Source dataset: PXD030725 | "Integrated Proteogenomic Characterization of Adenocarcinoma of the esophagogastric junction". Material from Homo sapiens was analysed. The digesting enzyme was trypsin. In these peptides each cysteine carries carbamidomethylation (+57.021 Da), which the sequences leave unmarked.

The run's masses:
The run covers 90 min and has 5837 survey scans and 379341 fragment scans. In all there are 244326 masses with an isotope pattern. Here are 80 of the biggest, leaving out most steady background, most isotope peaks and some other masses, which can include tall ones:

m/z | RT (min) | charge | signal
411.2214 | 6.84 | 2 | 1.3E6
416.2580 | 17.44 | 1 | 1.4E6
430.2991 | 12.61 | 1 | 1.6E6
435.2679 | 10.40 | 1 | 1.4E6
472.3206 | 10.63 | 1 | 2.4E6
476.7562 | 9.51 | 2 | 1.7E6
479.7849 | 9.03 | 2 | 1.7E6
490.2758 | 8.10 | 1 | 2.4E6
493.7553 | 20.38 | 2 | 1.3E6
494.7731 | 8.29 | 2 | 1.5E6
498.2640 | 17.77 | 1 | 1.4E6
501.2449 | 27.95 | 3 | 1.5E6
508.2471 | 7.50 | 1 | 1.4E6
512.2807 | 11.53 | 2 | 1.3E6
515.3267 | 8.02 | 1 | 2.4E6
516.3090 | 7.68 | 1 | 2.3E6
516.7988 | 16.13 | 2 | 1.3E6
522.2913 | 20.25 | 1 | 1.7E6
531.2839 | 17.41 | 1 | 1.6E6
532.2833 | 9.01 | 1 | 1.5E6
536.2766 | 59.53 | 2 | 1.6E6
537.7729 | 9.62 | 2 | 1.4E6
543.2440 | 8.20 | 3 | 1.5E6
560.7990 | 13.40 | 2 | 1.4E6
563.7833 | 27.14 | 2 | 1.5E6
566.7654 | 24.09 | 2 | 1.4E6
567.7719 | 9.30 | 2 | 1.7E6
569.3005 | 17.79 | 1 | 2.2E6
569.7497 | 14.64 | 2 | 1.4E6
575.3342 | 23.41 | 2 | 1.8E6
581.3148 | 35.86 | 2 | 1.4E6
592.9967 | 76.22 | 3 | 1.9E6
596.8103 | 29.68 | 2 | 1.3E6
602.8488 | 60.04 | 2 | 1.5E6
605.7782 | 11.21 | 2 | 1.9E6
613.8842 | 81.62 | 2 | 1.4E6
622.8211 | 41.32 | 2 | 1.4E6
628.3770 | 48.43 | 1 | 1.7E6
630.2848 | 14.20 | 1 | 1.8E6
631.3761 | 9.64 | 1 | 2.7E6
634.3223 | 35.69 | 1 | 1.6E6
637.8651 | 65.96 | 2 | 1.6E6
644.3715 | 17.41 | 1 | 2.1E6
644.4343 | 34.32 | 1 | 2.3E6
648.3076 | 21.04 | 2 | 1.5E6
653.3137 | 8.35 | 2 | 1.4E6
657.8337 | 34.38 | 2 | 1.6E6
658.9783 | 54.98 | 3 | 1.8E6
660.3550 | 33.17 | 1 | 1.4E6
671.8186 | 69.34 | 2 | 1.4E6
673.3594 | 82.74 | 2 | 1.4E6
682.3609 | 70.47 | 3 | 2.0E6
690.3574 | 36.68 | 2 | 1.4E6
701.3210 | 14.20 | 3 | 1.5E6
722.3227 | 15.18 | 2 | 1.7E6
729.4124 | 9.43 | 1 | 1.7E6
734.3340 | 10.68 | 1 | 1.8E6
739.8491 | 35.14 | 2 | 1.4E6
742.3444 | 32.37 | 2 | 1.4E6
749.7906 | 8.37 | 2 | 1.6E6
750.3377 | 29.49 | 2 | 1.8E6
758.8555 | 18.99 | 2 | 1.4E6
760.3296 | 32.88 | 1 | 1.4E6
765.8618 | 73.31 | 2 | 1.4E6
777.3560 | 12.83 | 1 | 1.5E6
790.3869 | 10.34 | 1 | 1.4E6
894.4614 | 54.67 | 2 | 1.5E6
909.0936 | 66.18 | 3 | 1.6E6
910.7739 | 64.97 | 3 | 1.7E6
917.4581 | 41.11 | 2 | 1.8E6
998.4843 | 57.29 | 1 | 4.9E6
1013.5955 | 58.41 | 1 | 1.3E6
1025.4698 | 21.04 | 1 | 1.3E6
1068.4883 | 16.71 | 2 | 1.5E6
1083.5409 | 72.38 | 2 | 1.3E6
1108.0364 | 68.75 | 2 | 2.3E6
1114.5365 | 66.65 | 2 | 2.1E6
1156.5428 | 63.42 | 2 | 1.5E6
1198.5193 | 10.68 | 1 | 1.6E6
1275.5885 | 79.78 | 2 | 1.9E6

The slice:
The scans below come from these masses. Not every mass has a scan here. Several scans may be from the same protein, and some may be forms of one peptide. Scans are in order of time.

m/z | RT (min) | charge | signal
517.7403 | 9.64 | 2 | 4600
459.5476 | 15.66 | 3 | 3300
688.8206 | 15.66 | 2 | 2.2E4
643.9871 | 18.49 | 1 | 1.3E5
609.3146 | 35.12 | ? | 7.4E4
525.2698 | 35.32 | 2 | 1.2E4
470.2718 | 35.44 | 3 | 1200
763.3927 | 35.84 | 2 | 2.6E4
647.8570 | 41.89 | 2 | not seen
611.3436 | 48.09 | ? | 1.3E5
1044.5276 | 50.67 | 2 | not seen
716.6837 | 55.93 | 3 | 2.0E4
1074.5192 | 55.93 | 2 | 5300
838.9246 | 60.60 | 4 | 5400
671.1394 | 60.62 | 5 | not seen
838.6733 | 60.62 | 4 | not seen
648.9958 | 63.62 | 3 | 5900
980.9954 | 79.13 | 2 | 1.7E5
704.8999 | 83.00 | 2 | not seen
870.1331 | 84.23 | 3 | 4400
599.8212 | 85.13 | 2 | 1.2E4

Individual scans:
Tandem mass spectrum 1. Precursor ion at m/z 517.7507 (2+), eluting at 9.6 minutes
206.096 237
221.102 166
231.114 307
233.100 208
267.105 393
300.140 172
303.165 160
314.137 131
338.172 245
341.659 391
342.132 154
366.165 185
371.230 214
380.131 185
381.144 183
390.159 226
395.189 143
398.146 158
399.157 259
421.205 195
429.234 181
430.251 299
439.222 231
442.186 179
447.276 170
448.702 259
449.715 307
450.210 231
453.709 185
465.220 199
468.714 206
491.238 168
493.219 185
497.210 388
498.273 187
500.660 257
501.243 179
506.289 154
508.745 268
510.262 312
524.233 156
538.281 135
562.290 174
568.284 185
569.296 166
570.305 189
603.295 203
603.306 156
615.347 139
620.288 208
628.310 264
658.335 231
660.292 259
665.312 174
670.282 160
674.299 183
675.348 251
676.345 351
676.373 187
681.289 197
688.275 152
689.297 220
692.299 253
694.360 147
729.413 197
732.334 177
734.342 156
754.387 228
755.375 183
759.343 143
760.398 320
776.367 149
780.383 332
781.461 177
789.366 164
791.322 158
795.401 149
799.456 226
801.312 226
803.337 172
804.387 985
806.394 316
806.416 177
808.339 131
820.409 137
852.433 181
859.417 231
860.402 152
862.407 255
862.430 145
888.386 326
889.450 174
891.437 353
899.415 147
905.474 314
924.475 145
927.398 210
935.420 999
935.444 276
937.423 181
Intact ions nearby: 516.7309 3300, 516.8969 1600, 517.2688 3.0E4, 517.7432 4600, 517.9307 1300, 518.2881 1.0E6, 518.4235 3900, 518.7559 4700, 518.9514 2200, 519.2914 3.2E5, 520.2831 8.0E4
Labelled peaks:
  439.222 y3 +YEK
  538.281 y4 +V
  675.348 y5 +H
  338.172 y5^2
  804.387 y6 +E
  935.420 y7 +M
  231.114 b2 +VM
  497.210 b4 +EH
  759.343 b6 +VY
  888.386 b7 +E
  421.205 y3-H2O
  508.745 p-H2O^2
Best candidate: VMEHVYEK
Confidence in the match: 99%
Also possible: none

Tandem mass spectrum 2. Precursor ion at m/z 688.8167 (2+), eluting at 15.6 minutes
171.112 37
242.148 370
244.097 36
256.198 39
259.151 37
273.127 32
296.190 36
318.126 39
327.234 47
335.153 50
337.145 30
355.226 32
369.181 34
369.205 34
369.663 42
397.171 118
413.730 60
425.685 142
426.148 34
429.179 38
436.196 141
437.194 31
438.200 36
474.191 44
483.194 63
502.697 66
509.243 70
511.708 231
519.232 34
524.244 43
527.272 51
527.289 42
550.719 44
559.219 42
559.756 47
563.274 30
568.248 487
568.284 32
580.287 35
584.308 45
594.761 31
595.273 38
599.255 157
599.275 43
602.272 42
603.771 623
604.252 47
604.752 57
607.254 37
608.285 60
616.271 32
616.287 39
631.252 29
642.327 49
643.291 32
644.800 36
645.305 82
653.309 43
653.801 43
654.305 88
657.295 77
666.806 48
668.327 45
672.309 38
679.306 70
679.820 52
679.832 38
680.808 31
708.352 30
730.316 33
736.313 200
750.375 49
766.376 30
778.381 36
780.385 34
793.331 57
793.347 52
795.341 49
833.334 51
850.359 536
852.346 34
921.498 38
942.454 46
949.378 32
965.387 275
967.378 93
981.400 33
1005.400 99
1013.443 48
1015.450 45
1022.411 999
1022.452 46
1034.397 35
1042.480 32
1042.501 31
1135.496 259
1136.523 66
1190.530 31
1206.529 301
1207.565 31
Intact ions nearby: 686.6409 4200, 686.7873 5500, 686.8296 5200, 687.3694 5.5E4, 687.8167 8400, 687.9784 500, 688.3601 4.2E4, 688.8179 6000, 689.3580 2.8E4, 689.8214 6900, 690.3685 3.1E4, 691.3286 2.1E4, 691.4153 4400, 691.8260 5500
Labelled peaks:
  335.153 y2 +CR
  436.196 y3 +T
  599.255 y4 +Y
  736.313 y5 +H
  793.347 y6 +G
  397.171 y6^2
  850.359 y7 +G
  425.685 y7^2
  965.387 y8 +D
  483.194 y8^2
  1022.411 y9 +G
  511.708 y9^2
  1135.496 y10 +L
  568.248 y10^2
  1206.529 y11 +A
  603.771 y11^2
  653.309 y12^2 +V
  171.112 b2 +AV
  242.148 b3 +A
  527.289 b6 +LGD
  584.308 b7 +G
  778.381 b9 +GH
  1042.501 b11 +YT
  318.126 y2-NH3
  833.334 y7-NH3
  474.191 y8-H2O^2
  1005.400 y9-NH3
  502.697 y9-H2O^2
  594.761 y11-H2O^2
  644.800 y12-NH3^2
  679.820 p-H2O^2
Best candidate: AVALGDGGHYTCR
Confidence in the match: 99%
Also possible: none

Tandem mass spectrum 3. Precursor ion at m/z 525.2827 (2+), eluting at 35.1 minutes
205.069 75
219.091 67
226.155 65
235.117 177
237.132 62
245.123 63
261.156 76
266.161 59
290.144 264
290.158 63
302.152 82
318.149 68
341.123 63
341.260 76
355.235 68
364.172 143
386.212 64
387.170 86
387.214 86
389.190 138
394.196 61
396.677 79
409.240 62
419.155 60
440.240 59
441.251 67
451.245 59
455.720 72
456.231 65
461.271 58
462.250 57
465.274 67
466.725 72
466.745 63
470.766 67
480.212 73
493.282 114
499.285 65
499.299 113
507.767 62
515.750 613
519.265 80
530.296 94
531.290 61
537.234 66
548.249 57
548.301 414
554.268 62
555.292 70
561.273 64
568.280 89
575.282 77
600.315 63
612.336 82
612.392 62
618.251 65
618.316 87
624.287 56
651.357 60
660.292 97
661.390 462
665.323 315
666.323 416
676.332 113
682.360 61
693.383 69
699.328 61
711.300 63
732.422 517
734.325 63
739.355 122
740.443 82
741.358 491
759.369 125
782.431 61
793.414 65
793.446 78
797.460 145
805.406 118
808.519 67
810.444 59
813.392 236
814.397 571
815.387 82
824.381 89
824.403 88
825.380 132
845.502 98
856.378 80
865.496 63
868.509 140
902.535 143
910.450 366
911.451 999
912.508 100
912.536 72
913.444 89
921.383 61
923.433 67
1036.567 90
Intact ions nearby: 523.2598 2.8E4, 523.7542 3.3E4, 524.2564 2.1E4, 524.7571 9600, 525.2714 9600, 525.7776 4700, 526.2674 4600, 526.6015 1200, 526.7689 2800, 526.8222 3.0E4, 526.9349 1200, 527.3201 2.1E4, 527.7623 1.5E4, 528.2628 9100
Labelled peaks:
  261.156 y2 +NK
  461.271 y4 +SL
  548.301 y5 +S
  661.390 y6 +L
  732.422 y7 +A
  845.502 y8 +L
  902.535 y9 +G
  318.149 b3 +M[Oxidation]GL
  389.190 b4 +A
  676.332 b7 +LSS
  530.296 y5-H2O
  612.336 b7-CH4SO
  290.158 a3
Best candidate: M[Oxidation]GLALSSLNK
Confidence in the match: 99%
Also possible: none

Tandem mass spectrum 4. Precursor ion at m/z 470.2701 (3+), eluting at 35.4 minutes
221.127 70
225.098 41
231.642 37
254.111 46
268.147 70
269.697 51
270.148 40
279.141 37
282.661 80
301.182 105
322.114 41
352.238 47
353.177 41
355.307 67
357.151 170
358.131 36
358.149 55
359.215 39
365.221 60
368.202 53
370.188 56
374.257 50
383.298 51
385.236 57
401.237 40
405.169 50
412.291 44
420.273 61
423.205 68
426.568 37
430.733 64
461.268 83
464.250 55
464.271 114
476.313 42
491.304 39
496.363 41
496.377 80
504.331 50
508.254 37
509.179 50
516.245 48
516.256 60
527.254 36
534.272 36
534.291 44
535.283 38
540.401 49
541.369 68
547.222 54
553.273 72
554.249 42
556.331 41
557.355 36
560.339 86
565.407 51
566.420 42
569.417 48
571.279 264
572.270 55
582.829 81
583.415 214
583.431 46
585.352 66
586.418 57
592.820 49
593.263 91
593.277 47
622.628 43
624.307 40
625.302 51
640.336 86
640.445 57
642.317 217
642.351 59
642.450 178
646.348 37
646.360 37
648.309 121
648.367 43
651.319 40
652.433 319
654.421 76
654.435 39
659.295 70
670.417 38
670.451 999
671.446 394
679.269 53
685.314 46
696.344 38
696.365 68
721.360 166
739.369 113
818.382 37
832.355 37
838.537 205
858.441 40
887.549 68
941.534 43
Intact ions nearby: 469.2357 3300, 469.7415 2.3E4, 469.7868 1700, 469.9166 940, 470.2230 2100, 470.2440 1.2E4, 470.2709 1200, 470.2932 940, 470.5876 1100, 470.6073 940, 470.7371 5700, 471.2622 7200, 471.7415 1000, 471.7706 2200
Labelled peaks:
  670.417 y6
  648.367 y11^2
  642.317 b5
  739.369 b6 +P
  624.307 b5-H2O
  721.360 b6-H2O
  464.271 p-H2O^3
Best candidate: IFSFFPVPVTVR
Confidence in the match: 35%
Also possible: another sequence or form 65%

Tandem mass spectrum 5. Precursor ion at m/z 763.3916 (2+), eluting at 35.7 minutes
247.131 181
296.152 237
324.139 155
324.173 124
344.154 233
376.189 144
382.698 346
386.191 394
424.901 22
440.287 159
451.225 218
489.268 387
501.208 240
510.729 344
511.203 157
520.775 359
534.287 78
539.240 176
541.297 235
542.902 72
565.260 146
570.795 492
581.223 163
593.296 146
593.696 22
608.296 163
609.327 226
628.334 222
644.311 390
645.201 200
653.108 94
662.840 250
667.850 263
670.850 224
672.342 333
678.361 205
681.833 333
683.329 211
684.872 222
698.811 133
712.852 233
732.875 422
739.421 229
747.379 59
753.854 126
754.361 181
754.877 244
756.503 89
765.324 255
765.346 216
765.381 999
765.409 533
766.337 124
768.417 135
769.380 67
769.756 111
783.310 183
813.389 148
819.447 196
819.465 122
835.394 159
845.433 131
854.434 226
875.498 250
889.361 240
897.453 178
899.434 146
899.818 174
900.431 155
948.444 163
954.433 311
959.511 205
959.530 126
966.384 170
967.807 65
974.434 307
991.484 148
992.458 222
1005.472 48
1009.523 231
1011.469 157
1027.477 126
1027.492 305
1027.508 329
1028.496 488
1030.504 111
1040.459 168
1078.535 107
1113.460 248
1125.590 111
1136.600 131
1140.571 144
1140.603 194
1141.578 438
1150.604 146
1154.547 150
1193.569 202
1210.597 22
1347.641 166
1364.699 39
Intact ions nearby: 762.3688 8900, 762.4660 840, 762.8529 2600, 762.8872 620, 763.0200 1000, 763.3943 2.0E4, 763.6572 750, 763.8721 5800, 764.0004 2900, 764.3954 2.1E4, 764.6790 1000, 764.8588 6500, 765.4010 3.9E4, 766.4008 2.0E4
Labelled peaks:
  376.189 y3 +NDK
  489.268 y4 +L
  739.421 y6 +HI
  899.434 y7 +C
  1027.492 y8 +Q
  1140.571 y9 +I
  570.795 y9^2
  670.850 y11^2 +SI
  1150.604 b11
  609.327 b7-H2O
  769.380 b8-H2O
  681.833 b13-NH3^2
  754.877 p-NH3^2
  900.431 y7 13C
Best candidate: GGASIIQCHILNDK
Confidence in the match: 90%
Also possible: none

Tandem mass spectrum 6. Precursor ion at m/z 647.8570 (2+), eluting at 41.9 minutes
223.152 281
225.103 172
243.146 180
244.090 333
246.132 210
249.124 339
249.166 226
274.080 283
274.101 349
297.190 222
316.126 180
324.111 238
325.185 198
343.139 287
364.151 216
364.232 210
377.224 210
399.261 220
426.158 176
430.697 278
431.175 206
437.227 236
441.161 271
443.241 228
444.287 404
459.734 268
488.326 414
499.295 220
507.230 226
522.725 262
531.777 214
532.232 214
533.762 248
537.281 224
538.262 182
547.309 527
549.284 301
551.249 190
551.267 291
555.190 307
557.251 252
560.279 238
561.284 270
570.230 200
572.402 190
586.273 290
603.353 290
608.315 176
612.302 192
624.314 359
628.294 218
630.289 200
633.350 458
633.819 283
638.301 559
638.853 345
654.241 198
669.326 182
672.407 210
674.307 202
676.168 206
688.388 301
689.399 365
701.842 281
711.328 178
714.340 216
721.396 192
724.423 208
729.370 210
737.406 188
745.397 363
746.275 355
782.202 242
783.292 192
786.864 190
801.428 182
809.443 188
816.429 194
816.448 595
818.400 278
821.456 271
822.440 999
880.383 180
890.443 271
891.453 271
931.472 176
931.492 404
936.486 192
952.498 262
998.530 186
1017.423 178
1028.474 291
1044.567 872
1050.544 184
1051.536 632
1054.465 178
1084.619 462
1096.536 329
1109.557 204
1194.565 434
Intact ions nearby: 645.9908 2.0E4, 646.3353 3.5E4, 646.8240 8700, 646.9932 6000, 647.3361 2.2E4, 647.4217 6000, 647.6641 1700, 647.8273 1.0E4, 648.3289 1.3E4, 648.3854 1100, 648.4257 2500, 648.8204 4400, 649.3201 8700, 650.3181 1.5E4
Labelled peaks:
  444.287 y4
  818.400 y8
  931.492 y9 +L
  1044.567 y10 +L
  364.232 b3 +HLL
  603.353 b6-H2O
  890.443 b9-H2O
  223.152 a2
  638.853 p-H2O^2
  891.453 b9-H2O 13C
Best candidate: HLLLGSDN[Deamidated]GVIR
Confidence in the match: 50%
Also possible: another sequence or form 50%

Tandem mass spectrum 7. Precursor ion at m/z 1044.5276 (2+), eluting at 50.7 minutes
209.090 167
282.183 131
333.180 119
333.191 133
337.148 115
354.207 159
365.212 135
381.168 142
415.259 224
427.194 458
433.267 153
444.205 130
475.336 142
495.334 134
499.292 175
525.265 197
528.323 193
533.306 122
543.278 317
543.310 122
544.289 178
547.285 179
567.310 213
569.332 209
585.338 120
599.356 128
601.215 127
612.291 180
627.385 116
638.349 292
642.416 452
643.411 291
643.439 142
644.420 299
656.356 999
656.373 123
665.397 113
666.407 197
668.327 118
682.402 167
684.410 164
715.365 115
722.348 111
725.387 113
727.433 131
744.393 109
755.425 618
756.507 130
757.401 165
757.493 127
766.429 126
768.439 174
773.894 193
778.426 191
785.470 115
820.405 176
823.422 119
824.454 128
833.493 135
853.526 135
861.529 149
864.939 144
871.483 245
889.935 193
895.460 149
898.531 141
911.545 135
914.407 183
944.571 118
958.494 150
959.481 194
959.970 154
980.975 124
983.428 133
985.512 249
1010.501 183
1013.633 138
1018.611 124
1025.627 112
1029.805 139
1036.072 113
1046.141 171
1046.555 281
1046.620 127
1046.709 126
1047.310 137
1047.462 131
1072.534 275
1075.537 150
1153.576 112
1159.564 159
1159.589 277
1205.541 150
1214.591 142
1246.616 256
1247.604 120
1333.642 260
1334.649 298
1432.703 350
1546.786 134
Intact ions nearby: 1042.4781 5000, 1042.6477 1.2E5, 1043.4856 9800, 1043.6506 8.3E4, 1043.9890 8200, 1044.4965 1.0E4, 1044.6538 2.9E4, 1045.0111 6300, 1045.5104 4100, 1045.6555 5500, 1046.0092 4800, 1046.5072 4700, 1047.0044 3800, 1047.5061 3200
Labelled peaks:
  333.191 y2 +WK
  533.306 y4 +TV
  985.512 y8
  1072.534 y9 +S
  1159.564 y10 +S
  1246.616 y11 +S
  1333.642 y12 +S
  1432.703 y13 +V
  959.481 y18^2
  444.205 b5
  543.278 b6 +V
  656.356 b7 +L
  755.425 b8 +V
  525.265 b6-H2O
  638.349 b7-H2O
  824.454 b9-H2O
  727.433 a8
  1334.649 y12 13C
Best candidate: AVEGSVLVSSSSDHSLTVWK
Confidence in the match: 99%
Also possible: none

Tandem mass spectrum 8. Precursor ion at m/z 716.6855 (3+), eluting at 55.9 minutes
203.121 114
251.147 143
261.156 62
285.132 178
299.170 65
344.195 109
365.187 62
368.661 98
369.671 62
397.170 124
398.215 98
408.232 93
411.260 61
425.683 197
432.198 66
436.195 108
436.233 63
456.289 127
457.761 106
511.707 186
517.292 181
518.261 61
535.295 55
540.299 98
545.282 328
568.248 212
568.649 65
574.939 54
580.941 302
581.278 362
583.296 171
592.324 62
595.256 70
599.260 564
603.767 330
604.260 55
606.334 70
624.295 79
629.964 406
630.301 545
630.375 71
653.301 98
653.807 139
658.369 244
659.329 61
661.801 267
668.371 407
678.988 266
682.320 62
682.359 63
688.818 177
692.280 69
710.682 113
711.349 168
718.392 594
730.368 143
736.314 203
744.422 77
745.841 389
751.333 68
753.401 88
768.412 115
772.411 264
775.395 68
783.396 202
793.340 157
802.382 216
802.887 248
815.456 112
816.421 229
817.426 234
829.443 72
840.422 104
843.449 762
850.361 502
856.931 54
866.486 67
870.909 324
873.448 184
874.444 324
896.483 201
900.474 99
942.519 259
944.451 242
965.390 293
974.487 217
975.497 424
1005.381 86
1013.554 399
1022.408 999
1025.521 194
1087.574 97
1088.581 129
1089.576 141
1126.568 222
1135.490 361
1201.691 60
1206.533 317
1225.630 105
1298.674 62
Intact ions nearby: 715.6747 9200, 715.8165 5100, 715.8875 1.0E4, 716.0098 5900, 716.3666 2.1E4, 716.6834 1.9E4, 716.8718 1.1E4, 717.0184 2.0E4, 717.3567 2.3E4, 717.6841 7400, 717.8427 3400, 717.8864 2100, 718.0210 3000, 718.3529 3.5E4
Relative to scan 2, this peptide measures about 771.42 Da heavier. The peaks in common include that scan's y8, y9, y9^2, y10, y10^2, y11, y11^2 and y12^2. Moved by the same mass: that scan's b2 to 942.519 (b8 here), b3 to 1013.554 (b9 here).
Labelled peaks:
  436.195 y3 +TCR
  599.260 y4 +Y
  736.314 y5 +H
  368.661 y5^2
  793.340 y6 +G
  397.170 y6^2
  850.361 y7 +G
  425.683 y7^2
  965.390 y8 +D
  1022.408 y9 +G
  511.707 y9^2
  1135.490 y10 +L
  568.248 y10^2
  1206.533 y11 +A
  603.767 y11^2
  653.301 y12^2 +V
  688.818 y13^2 +A
  745.841 y14^2 +N
  802.382 y15^2 +L
  870.909 y16^2 +H
  580.941 y16^3
  944.451 y17^2 +F
  629.964 y17^3
  678.988 y18^3 +F
  261.156 b2 +IF
  408.232 b3 +F
  545.282 b4 +H
  658.369 b5 +L
  772.411 b6 +N
  843.449 b7 +A
  942.519 b8 +V
  1013.554 b9 +A
  592.324 b11^2 +LG
  1298.674 b12 +D
  775.395 b15^2 +GGH
  856.931 b16^2 +Y
  1005.381 y9-NH3
  595.256 y11-NH3^2
  517.292 a4
  630.375 a5
  815.456 a7
  710.682 p-H2O^3
  285.132 int. FH
  299.170 int. LNA
  398.215 int. FHL
  432.198 int. FFH
  581.278 y16^3 13C
  630.301 y17^3 13C
  653.807 y12^2 13C
  802.887 y15^2 13C
Best candidate: IFFHLNAVALGDGGHYTCR
Confidence in the match: 99%
Also possible: none
Another precursor seems to contribute: MVIITGPPEAQFK (2+), giving y7 816.421, y8 873.448, y9 974.487, y10 1087.574

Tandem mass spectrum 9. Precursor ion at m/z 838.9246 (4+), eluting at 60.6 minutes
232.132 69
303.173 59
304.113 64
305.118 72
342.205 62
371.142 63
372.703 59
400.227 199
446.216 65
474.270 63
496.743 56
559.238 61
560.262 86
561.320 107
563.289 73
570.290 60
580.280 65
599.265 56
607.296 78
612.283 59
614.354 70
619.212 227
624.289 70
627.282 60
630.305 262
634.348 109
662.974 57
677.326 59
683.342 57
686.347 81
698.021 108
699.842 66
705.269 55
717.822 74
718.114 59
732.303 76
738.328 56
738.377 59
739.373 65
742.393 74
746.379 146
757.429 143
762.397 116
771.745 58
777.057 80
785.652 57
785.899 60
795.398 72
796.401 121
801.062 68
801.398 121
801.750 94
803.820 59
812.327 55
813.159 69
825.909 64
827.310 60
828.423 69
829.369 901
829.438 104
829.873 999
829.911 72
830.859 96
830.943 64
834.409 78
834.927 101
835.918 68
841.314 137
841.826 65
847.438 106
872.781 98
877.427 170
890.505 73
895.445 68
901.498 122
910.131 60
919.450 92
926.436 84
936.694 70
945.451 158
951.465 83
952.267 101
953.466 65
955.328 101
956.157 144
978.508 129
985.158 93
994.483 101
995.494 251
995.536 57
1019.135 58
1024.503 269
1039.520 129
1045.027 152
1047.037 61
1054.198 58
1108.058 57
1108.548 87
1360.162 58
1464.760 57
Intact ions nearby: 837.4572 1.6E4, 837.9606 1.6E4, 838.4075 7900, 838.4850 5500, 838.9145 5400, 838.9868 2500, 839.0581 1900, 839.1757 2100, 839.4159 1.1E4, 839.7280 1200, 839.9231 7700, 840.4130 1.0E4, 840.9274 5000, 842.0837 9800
Labelled peaks:
  303.173 y2 +QR
  400.227 y3 +P
  634.348 y5 +PH
  762.397 y6 +Q
  877.427 y7 +D
  1024.503 y8 +F
  683.342 y11^2 +VQ[Deamidated]L
  1464.760 y12 +V
  978.508 y17^2
  1047.037 y18^2 +H
  801.398 y21^3 +AHT
  872.781 y23^3 +VD
  956.157 y25^3 +HL
  624.289 b5
  951.465 b8 +LVD
  580.280 b10^2 +AH
  834.927 b15^2
  630.305 b17^3 +YG
  994.483 b18^2 +V
  1108.548 b20^2 +VQ[Deamidated]
  739.373 b20^3
  777.057 b21^3 +L
  1360.162 b24^2 +FDQ
  985.158 b26^3 +PH
  825.909 b15-H2O^2
  834.409 p-H2O^4
Best candidate: NVCLHLVDAHTHLASYGVVQ[Deamidated]LFDQPHPQR
Confidence in the match: 65%
Also possible: NVCLHLVDAHTHLASYGVVQLFDQPHPQR via the M+1 peak 25%

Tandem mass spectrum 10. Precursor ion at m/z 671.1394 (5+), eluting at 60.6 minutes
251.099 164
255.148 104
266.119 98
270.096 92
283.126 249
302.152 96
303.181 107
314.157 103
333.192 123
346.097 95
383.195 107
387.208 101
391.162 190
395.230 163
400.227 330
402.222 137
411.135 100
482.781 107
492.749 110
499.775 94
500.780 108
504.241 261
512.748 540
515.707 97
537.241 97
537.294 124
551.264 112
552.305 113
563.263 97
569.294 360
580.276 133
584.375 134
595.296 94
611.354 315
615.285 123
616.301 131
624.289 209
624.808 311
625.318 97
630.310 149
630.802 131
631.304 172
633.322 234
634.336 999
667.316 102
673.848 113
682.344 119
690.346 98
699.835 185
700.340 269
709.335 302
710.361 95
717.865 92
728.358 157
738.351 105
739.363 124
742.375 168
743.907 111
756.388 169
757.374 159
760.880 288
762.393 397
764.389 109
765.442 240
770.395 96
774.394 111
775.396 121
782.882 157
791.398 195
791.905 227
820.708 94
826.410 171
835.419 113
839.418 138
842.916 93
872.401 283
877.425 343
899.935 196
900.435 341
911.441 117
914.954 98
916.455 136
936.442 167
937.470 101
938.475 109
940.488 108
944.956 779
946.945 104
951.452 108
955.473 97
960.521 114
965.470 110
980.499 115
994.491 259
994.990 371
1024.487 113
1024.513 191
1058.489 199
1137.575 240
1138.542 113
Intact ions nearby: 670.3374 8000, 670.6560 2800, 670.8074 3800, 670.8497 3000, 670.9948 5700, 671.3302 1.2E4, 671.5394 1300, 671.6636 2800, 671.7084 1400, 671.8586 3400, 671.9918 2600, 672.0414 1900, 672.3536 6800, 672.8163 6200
Labelled peaks:
  303.181 y2 +QR
  400.227 y3 +P
  537.294 y4 +H
  634.336 y5 +P
  762.393 y6 +Q
  877.425 y7 +D
  1024.487 y8 +F
  512.748 y8^2
  1137.575 y9 +L
  569.294 y9^2
  633.322 y10^2 +Q
  839.418 y22^3
  624.289 b5
  580.276 b10^2
  630.802 b11^2 +T
  791.398 b14^2 +HLA
  916.455 b16^2 +SY
  944.956 b17^2 +G
  630.310 b17^3
  994.491 b18^2 +V
  504.241 y8-NH3^2
  624.808 y10-NH3^2
  673.848 y11-H2O^2
  690.346 b12-H2O^2
  782.882 b14-NH3^2
  826.410 b15-NH3^2
  936.442 b17-NH3^2
  391.162 int. FDQ
  631.304 b11^2 13C
  791.905 b14^2 13C
  994.990 b18^2 13C
Best candidate: NVCLHLVDAHTHLASYGVVQLFDQPHPQR
Confidence in the match: 99%
Also possible: none

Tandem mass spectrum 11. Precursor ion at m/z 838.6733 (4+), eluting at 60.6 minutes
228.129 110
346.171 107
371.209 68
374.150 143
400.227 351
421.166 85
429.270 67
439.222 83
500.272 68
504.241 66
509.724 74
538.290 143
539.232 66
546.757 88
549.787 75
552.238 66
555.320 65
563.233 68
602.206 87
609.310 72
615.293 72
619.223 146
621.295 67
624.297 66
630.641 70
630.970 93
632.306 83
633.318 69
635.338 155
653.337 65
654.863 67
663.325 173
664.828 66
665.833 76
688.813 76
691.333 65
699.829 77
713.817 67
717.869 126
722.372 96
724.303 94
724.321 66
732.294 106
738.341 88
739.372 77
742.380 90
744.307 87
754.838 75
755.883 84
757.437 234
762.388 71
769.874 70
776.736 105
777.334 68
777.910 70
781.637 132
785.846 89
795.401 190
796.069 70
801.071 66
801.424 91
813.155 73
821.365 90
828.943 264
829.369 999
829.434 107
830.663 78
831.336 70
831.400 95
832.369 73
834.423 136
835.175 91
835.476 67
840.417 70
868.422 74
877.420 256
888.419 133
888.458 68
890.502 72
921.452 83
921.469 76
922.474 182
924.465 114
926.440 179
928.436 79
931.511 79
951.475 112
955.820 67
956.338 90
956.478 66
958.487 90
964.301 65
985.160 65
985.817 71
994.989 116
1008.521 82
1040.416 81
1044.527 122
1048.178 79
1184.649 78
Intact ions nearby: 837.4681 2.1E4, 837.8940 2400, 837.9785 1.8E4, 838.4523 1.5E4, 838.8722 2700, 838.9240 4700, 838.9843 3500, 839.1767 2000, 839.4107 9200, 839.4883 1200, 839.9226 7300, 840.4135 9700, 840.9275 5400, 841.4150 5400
Same neutral mass as scan 10, at another charge and at about the same time. The peaks in common include scan 10's b5, y3, y6, y7 and y10^2.
Labelled peaks:
  400.227 y3 +PQR
  762.388 y6 +QPH
  877.420 y7 +D
  439.222 y7^2
  633.318 y10^2 +QLF
  921.469 y16^2
  801.071 y21^3
  955.820 y25^3
  374.150 b3 +NVC
  624.297 b5 +LH
  951.475 b8 +LVD
  755.883 b13^2
  663.325 b18^3
  776.736 b21^3 +VQL
  504.241 y8-NH3^2
  834.423 p-NH3^4
Best candidate: NVCLHLVDAHTHLASYGVVQLFDQPHPQR
Confidence in the match: 90%
Also possible: none

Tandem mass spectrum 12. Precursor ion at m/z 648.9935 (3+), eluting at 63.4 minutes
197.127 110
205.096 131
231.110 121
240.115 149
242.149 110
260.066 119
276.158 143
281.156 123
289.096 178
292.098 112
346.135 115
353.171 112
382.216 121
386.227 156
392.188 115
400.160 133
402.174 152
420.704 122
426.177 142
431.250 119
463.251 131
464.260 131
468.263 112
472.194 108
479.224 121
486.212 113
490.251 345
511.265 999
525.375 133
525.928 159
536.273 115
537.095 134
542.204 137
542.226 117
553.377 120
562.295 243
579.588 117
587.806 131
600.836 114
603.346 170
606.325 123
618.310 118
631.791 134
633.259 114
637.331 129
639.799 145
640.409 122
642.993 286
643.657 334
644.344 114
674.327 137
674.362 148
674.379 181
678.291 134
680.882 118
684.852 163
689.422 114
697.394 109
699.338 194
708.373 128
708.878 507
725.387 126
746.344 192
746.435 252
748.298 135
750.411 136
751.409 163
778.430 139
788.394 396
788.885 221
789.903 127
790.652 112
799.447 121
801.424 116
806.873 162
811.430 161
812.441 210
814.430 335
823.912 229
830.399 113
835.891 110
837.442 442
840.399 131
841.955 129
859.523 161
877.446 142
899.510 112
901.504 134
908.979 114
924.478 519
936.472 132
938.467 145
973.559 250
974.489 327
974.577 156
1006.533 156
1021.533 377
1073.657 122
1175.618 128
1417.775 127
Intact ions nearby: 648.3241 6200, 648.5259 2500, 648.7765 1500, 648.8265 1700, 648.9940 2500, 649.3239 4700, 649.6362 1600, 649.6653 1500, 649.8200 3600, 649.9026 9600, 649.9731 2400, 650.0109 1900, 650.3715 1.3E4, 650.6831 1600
Labelled peaks:
  276.158 y2 +EK
  490.251 y4 +VD
  674.379 y6 +IA
  811.430 y7 +H
  974.489 y8 +Y
  587.806 y10^2 +SL
  644.344 y11^2 +L
  708.373 y13^2 +GA
  788.394 y14^2 +C
  823.912 y15^2 +A
  908.979 y17^2 +GL
  281.156 b3-H2O
  840.399 b9-H2O
  642.993 p-H2O^3
Best candidate: QGLACGALSLYHIAVDEK
Confidence in the match: 99%
Also possible: none
Another precursor seems to contribute: EFPSSFESLVR (2+), giving y5 603.346, y6 750.411, y7 837.442, y8 924.478, y9 1021.533

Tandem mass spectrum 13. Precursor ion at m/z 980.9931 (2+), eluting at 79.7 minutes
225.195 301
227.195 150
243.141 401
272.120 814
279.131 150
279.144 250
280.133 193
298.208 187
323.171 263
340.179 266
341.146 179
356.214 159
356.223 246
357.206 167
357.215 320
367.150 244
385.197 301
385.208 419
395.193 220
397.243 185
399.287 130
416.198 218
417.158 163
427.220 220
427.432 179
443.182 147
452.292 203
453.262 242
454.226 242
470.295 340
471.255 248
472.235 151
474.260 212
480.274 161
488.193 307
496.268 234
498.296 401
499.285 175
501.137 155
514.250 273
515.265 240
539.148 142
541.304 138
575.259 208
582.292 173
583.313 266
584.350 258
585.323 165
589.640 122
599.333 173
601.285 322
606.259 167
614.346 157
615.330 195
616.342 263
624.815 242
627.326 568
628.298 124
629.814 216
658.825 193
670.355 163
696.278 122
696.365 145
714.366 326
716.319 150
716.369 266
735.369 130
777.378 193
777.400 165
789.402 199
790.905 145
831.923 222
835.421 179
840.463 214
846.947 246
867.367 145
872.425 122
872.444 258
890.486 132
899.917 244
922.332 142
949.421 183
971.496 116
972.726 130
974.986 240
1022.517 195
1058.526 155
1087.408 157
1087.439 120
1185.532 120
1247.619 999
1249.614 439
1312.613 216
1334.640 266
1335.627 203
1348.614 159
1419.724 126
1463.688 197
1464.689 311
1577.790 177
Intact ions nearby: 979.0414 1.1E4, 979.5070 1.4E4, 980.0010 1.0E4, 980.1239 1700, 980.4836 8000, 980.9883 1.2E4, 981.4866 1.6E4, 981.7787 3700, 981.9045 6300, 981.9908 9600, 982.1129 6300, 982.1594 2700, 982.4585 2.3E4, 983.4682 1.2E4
Labelled peaks:
  279.131 y2 +PY
  416.198 y3 +H
  515.265 y4 +V
  777.400 y6 +YV
  890.486 y7 +L
  1247.619 y10 +PEM
  1334.640 y11 +S
  1463.688 y12 +E
  272.120 b3 +AEA
  385.208 b4 +L
  498.296 b5 +L
  627.326 b6 +E
  714.366 b7 +S
  658.825 y11-H2O^2
  480.274 b5-H2O
  696.365 b7-H2O
  357.215 a4
  470.295 a5
  427.220 int. LESP
  1464.689 y12 13C
Best candidate: AEALLESPEMLYVVHPY
Confidence in the match: 99%
Also possible: none

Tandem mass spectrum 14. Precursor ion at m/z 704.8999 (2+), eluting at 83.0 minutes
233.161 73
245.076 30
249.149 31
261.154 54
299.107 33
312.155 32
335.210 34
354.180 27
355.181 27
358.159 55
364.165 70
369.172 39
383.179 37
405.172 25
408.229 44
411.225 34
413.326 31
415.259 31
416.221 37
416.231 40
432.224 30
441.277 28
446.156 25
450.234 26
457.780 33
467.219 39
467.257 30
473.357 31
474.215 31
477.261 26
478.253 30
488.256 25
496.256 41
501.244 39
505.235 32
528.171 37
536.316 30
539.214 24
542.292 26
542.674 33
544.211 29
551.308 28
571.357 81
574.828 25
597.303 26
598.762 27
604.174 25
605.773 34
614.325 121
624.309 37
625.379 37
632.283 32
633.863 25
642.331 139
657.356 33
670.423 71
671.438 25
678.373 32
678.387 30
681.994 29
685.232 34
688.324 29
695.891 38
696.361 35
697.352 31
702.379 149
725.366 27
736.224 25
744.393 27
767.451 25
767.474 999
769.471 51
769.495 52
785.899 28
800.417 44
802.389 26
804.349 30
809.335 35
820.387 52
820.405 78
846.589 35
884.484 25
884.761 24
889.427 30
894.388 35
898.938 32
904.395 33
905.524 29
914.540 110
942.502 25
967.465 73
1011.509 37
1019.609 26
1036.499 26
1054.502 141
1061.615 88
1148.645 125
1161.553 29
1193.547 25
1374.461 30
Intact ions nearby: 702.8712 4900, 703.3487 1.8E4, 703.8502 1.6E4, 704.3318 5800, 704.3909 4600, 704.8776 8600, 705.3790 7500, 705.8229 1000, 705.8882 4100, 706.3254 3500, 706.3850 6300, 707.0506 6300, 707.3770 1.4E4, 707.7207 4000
Labelled peaks:
  571.357 y5
  670.423 y6 +V
  767.474 y7 +P
  914.540 y8 +F
  457.780 y8^2
  1061.615 y9 +F
  1148.645 y10 +S
  574.828 y10^2
  642.331 b5
  624.309 b5-H2O
  233.161 a2
  695.891 p-H2O^2
Best candidate: IFSFFPVPVTVR
Confidence in the match: 99%
Also possible: none

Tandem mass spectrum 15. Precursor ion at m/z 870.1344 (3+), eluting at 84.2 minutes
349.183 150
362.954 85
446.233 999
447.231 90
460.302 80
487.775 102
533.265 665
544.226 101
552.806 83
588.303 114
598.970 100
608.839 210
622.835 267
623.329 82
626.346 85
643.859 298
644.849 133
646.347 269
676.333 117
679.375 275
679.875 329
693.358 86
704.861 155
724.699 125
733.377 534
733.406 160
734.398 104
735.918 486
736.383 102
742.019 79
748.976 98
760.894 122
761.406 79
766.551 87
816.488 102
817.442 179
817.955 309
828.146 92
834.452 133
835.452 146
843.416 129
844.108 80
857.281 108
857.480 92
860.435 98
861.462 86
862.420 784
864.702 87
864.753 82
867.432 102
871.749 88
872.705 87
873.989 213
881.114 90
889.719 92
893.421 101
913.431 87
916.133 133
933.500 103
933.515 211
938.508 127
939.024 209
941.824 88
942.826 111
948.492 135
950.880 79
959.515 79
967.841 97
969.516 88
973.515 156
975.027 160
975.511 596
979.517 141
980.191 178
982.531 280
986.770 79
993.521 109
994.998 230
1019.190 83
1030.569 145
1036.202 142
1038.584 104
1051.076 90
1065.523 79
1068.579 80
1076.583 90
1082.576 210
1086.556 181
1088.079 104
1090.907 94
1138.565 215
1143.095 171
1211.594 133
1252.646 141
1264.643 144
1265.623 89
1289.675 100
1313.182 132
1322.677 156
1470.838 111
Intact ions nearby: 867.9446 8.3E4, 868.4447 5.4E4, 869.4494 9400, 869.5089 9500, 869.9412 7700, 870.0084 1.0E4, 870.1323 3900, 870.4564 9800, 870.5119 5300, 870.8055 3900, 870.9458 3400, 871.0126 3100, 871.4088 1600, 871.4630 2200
Labelled peaks:
  349.183 y3 +SSR
  446.233 y4 +P
  533.265 y5 +S
  646.347 y6 +I
  733.377 y7 +S
  862.420 y8 +E
  975.511 y9 +L
  1138.565 y10 +Y
  1322.677 y12 +AL
  1143.095 y21^2
  817.442 b7
  643.859 b12^2
  679.375 b13^2 +A
  1470.838 b14 +L
  735.918 b14^2
  873.989 b16^2 +YL
  938.508 b17^2 +E
  1038.584 b19^2 +SI
  973.515 b18-NH3^2
  679.875 b13^2 13C
Best candidate: IIPNHELVGELAALYLESISPSSR
Confidence in the match: 99%
Also possible: none

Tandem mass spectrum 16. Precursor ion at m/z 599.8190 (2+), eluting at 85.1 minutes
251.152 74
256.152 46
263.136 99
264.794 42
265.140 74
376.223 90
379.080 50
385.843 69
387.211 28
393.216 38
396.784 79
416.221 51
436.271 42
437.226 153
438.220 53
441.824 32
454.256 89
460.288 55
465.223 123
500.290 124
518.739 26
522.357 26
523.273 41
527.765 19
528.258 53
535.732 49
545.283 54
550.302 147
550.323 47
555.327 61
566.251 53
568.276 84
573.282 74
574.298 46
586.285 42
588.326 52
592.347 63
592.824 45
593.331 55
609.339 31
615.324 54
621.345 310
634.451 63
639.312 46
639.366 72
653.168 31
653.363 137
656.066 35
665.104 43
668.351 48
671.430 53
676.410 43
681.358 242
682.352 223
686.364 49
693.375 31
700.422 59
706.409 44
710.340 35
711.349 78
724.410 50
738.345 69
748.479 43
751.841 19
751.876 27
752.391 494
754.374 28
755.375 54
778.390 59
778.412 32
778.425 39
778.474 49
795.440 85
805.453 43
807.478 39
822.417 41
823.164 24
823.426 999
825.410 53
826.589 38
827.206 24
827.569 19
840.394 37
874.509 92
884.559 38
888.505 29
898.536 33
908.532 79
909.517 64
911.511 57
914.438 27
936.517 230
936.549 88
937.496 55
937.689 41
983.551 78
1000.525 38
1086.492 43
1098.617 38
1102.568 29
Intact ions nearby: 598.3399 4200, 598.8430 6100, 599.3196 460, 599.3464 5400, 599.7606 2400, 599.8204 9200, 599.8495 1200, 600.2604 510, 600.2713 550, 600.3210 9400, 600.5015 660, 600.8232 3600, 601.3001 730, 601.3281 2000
Labelled peaks:
  263.136 y2 +PF
  376.223 y3 +L
  251.152 b2 +IH
  437.226 b3 +W
  550.323 b4 +L
  681.358 b5 +M
  752.391 b6 +A
  823.426 b7 +A
  936.517 b8 +L
  653.363 a5
Best candidate: IHWLMAALPF
Confidence in the match: 99%
Also possible: none

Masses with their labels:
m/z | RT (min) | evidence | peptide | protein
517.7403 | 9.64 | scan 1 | VMEHVYEK | WDR48
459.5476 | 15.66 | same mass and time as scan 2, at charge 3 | AVALGDGGHYTCR | A1BG
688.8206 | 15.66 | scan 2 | AVALGDGGHYTCR | A1BG
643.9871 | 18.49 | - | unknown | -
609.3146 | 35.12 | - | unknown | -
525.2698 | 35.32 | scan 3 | M[Oxidation]GLALSSLNK | SGTA
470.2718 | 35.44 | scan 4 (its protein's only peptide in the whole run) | IFSFFPVPVTVR (only a guess) | ANKH, if the peptide is right (rests on one peptide)
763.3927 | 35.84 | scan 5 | GGASIIQCHILNDK | WDR48
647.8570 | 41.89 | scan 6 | HLLLGSDN[Deamidated]GVIR (only a guess) | WDR81, if the peptide is right
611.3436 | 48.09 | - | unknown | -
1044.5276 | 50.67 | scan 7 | AVEGSVLVSSSSDHSLTVWK | WDR81
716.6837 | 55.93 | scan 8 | IFFHLNAVALGDGGHYTCR | A1BG
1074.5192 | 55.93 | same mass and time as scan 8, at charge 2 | IFFHLNAVALGDGGHYTCR | A1BG
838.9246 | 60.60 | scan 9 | NVCLHLVDAHTHLASYGVVQ[Deamidated]LFDQPHPQR (uncertain) | WDR81
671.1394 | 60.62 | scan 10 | NVCLHLVDAHTHLASYGVVQLFDQPHPQR | WDR81
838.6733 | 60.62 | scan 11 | NVCLHLVDAHTHLASYGVVQLFDQPHPQR | WDR81
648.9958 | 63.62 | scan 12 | QGLACGALSLYHIAVDEK | WDR81
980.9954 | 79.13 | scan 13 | AEALLESPEMLYVVHPY | WDR81
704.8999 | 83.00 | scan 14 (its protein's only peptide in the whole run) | IFSFFPVPVTVR | ANKH (rests on one peptide)
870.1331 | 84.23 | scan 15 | IIPNHELVGELAALYLESISPSSR | WDR81
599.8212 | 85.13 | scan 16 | IHWLMAALPF | GPR107

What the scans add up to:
- Scans 1 and 5: 2 peptides of WD repeat-containing protein 48 (WDR48, Q8TAF3). These scans cover residues 359-372 and 596-603 of its 677 residues.
- Scans 2 and 8: 2 peptides of Alpha-1B-glycoprotein (A1BG, P04217). These scans cover residues 262-280 of its 495 residues.
- Scans 7, 9, 10, 11, 12, 13 and 15: 5 peptides of WD repeat-containing protein 81 (WDR81, Q562E7). These scans cover residues 221-237, 277-294, 563-591, 1503-1526 and 1836-1855 of its 1941 residues. Scan 6 may belong here too.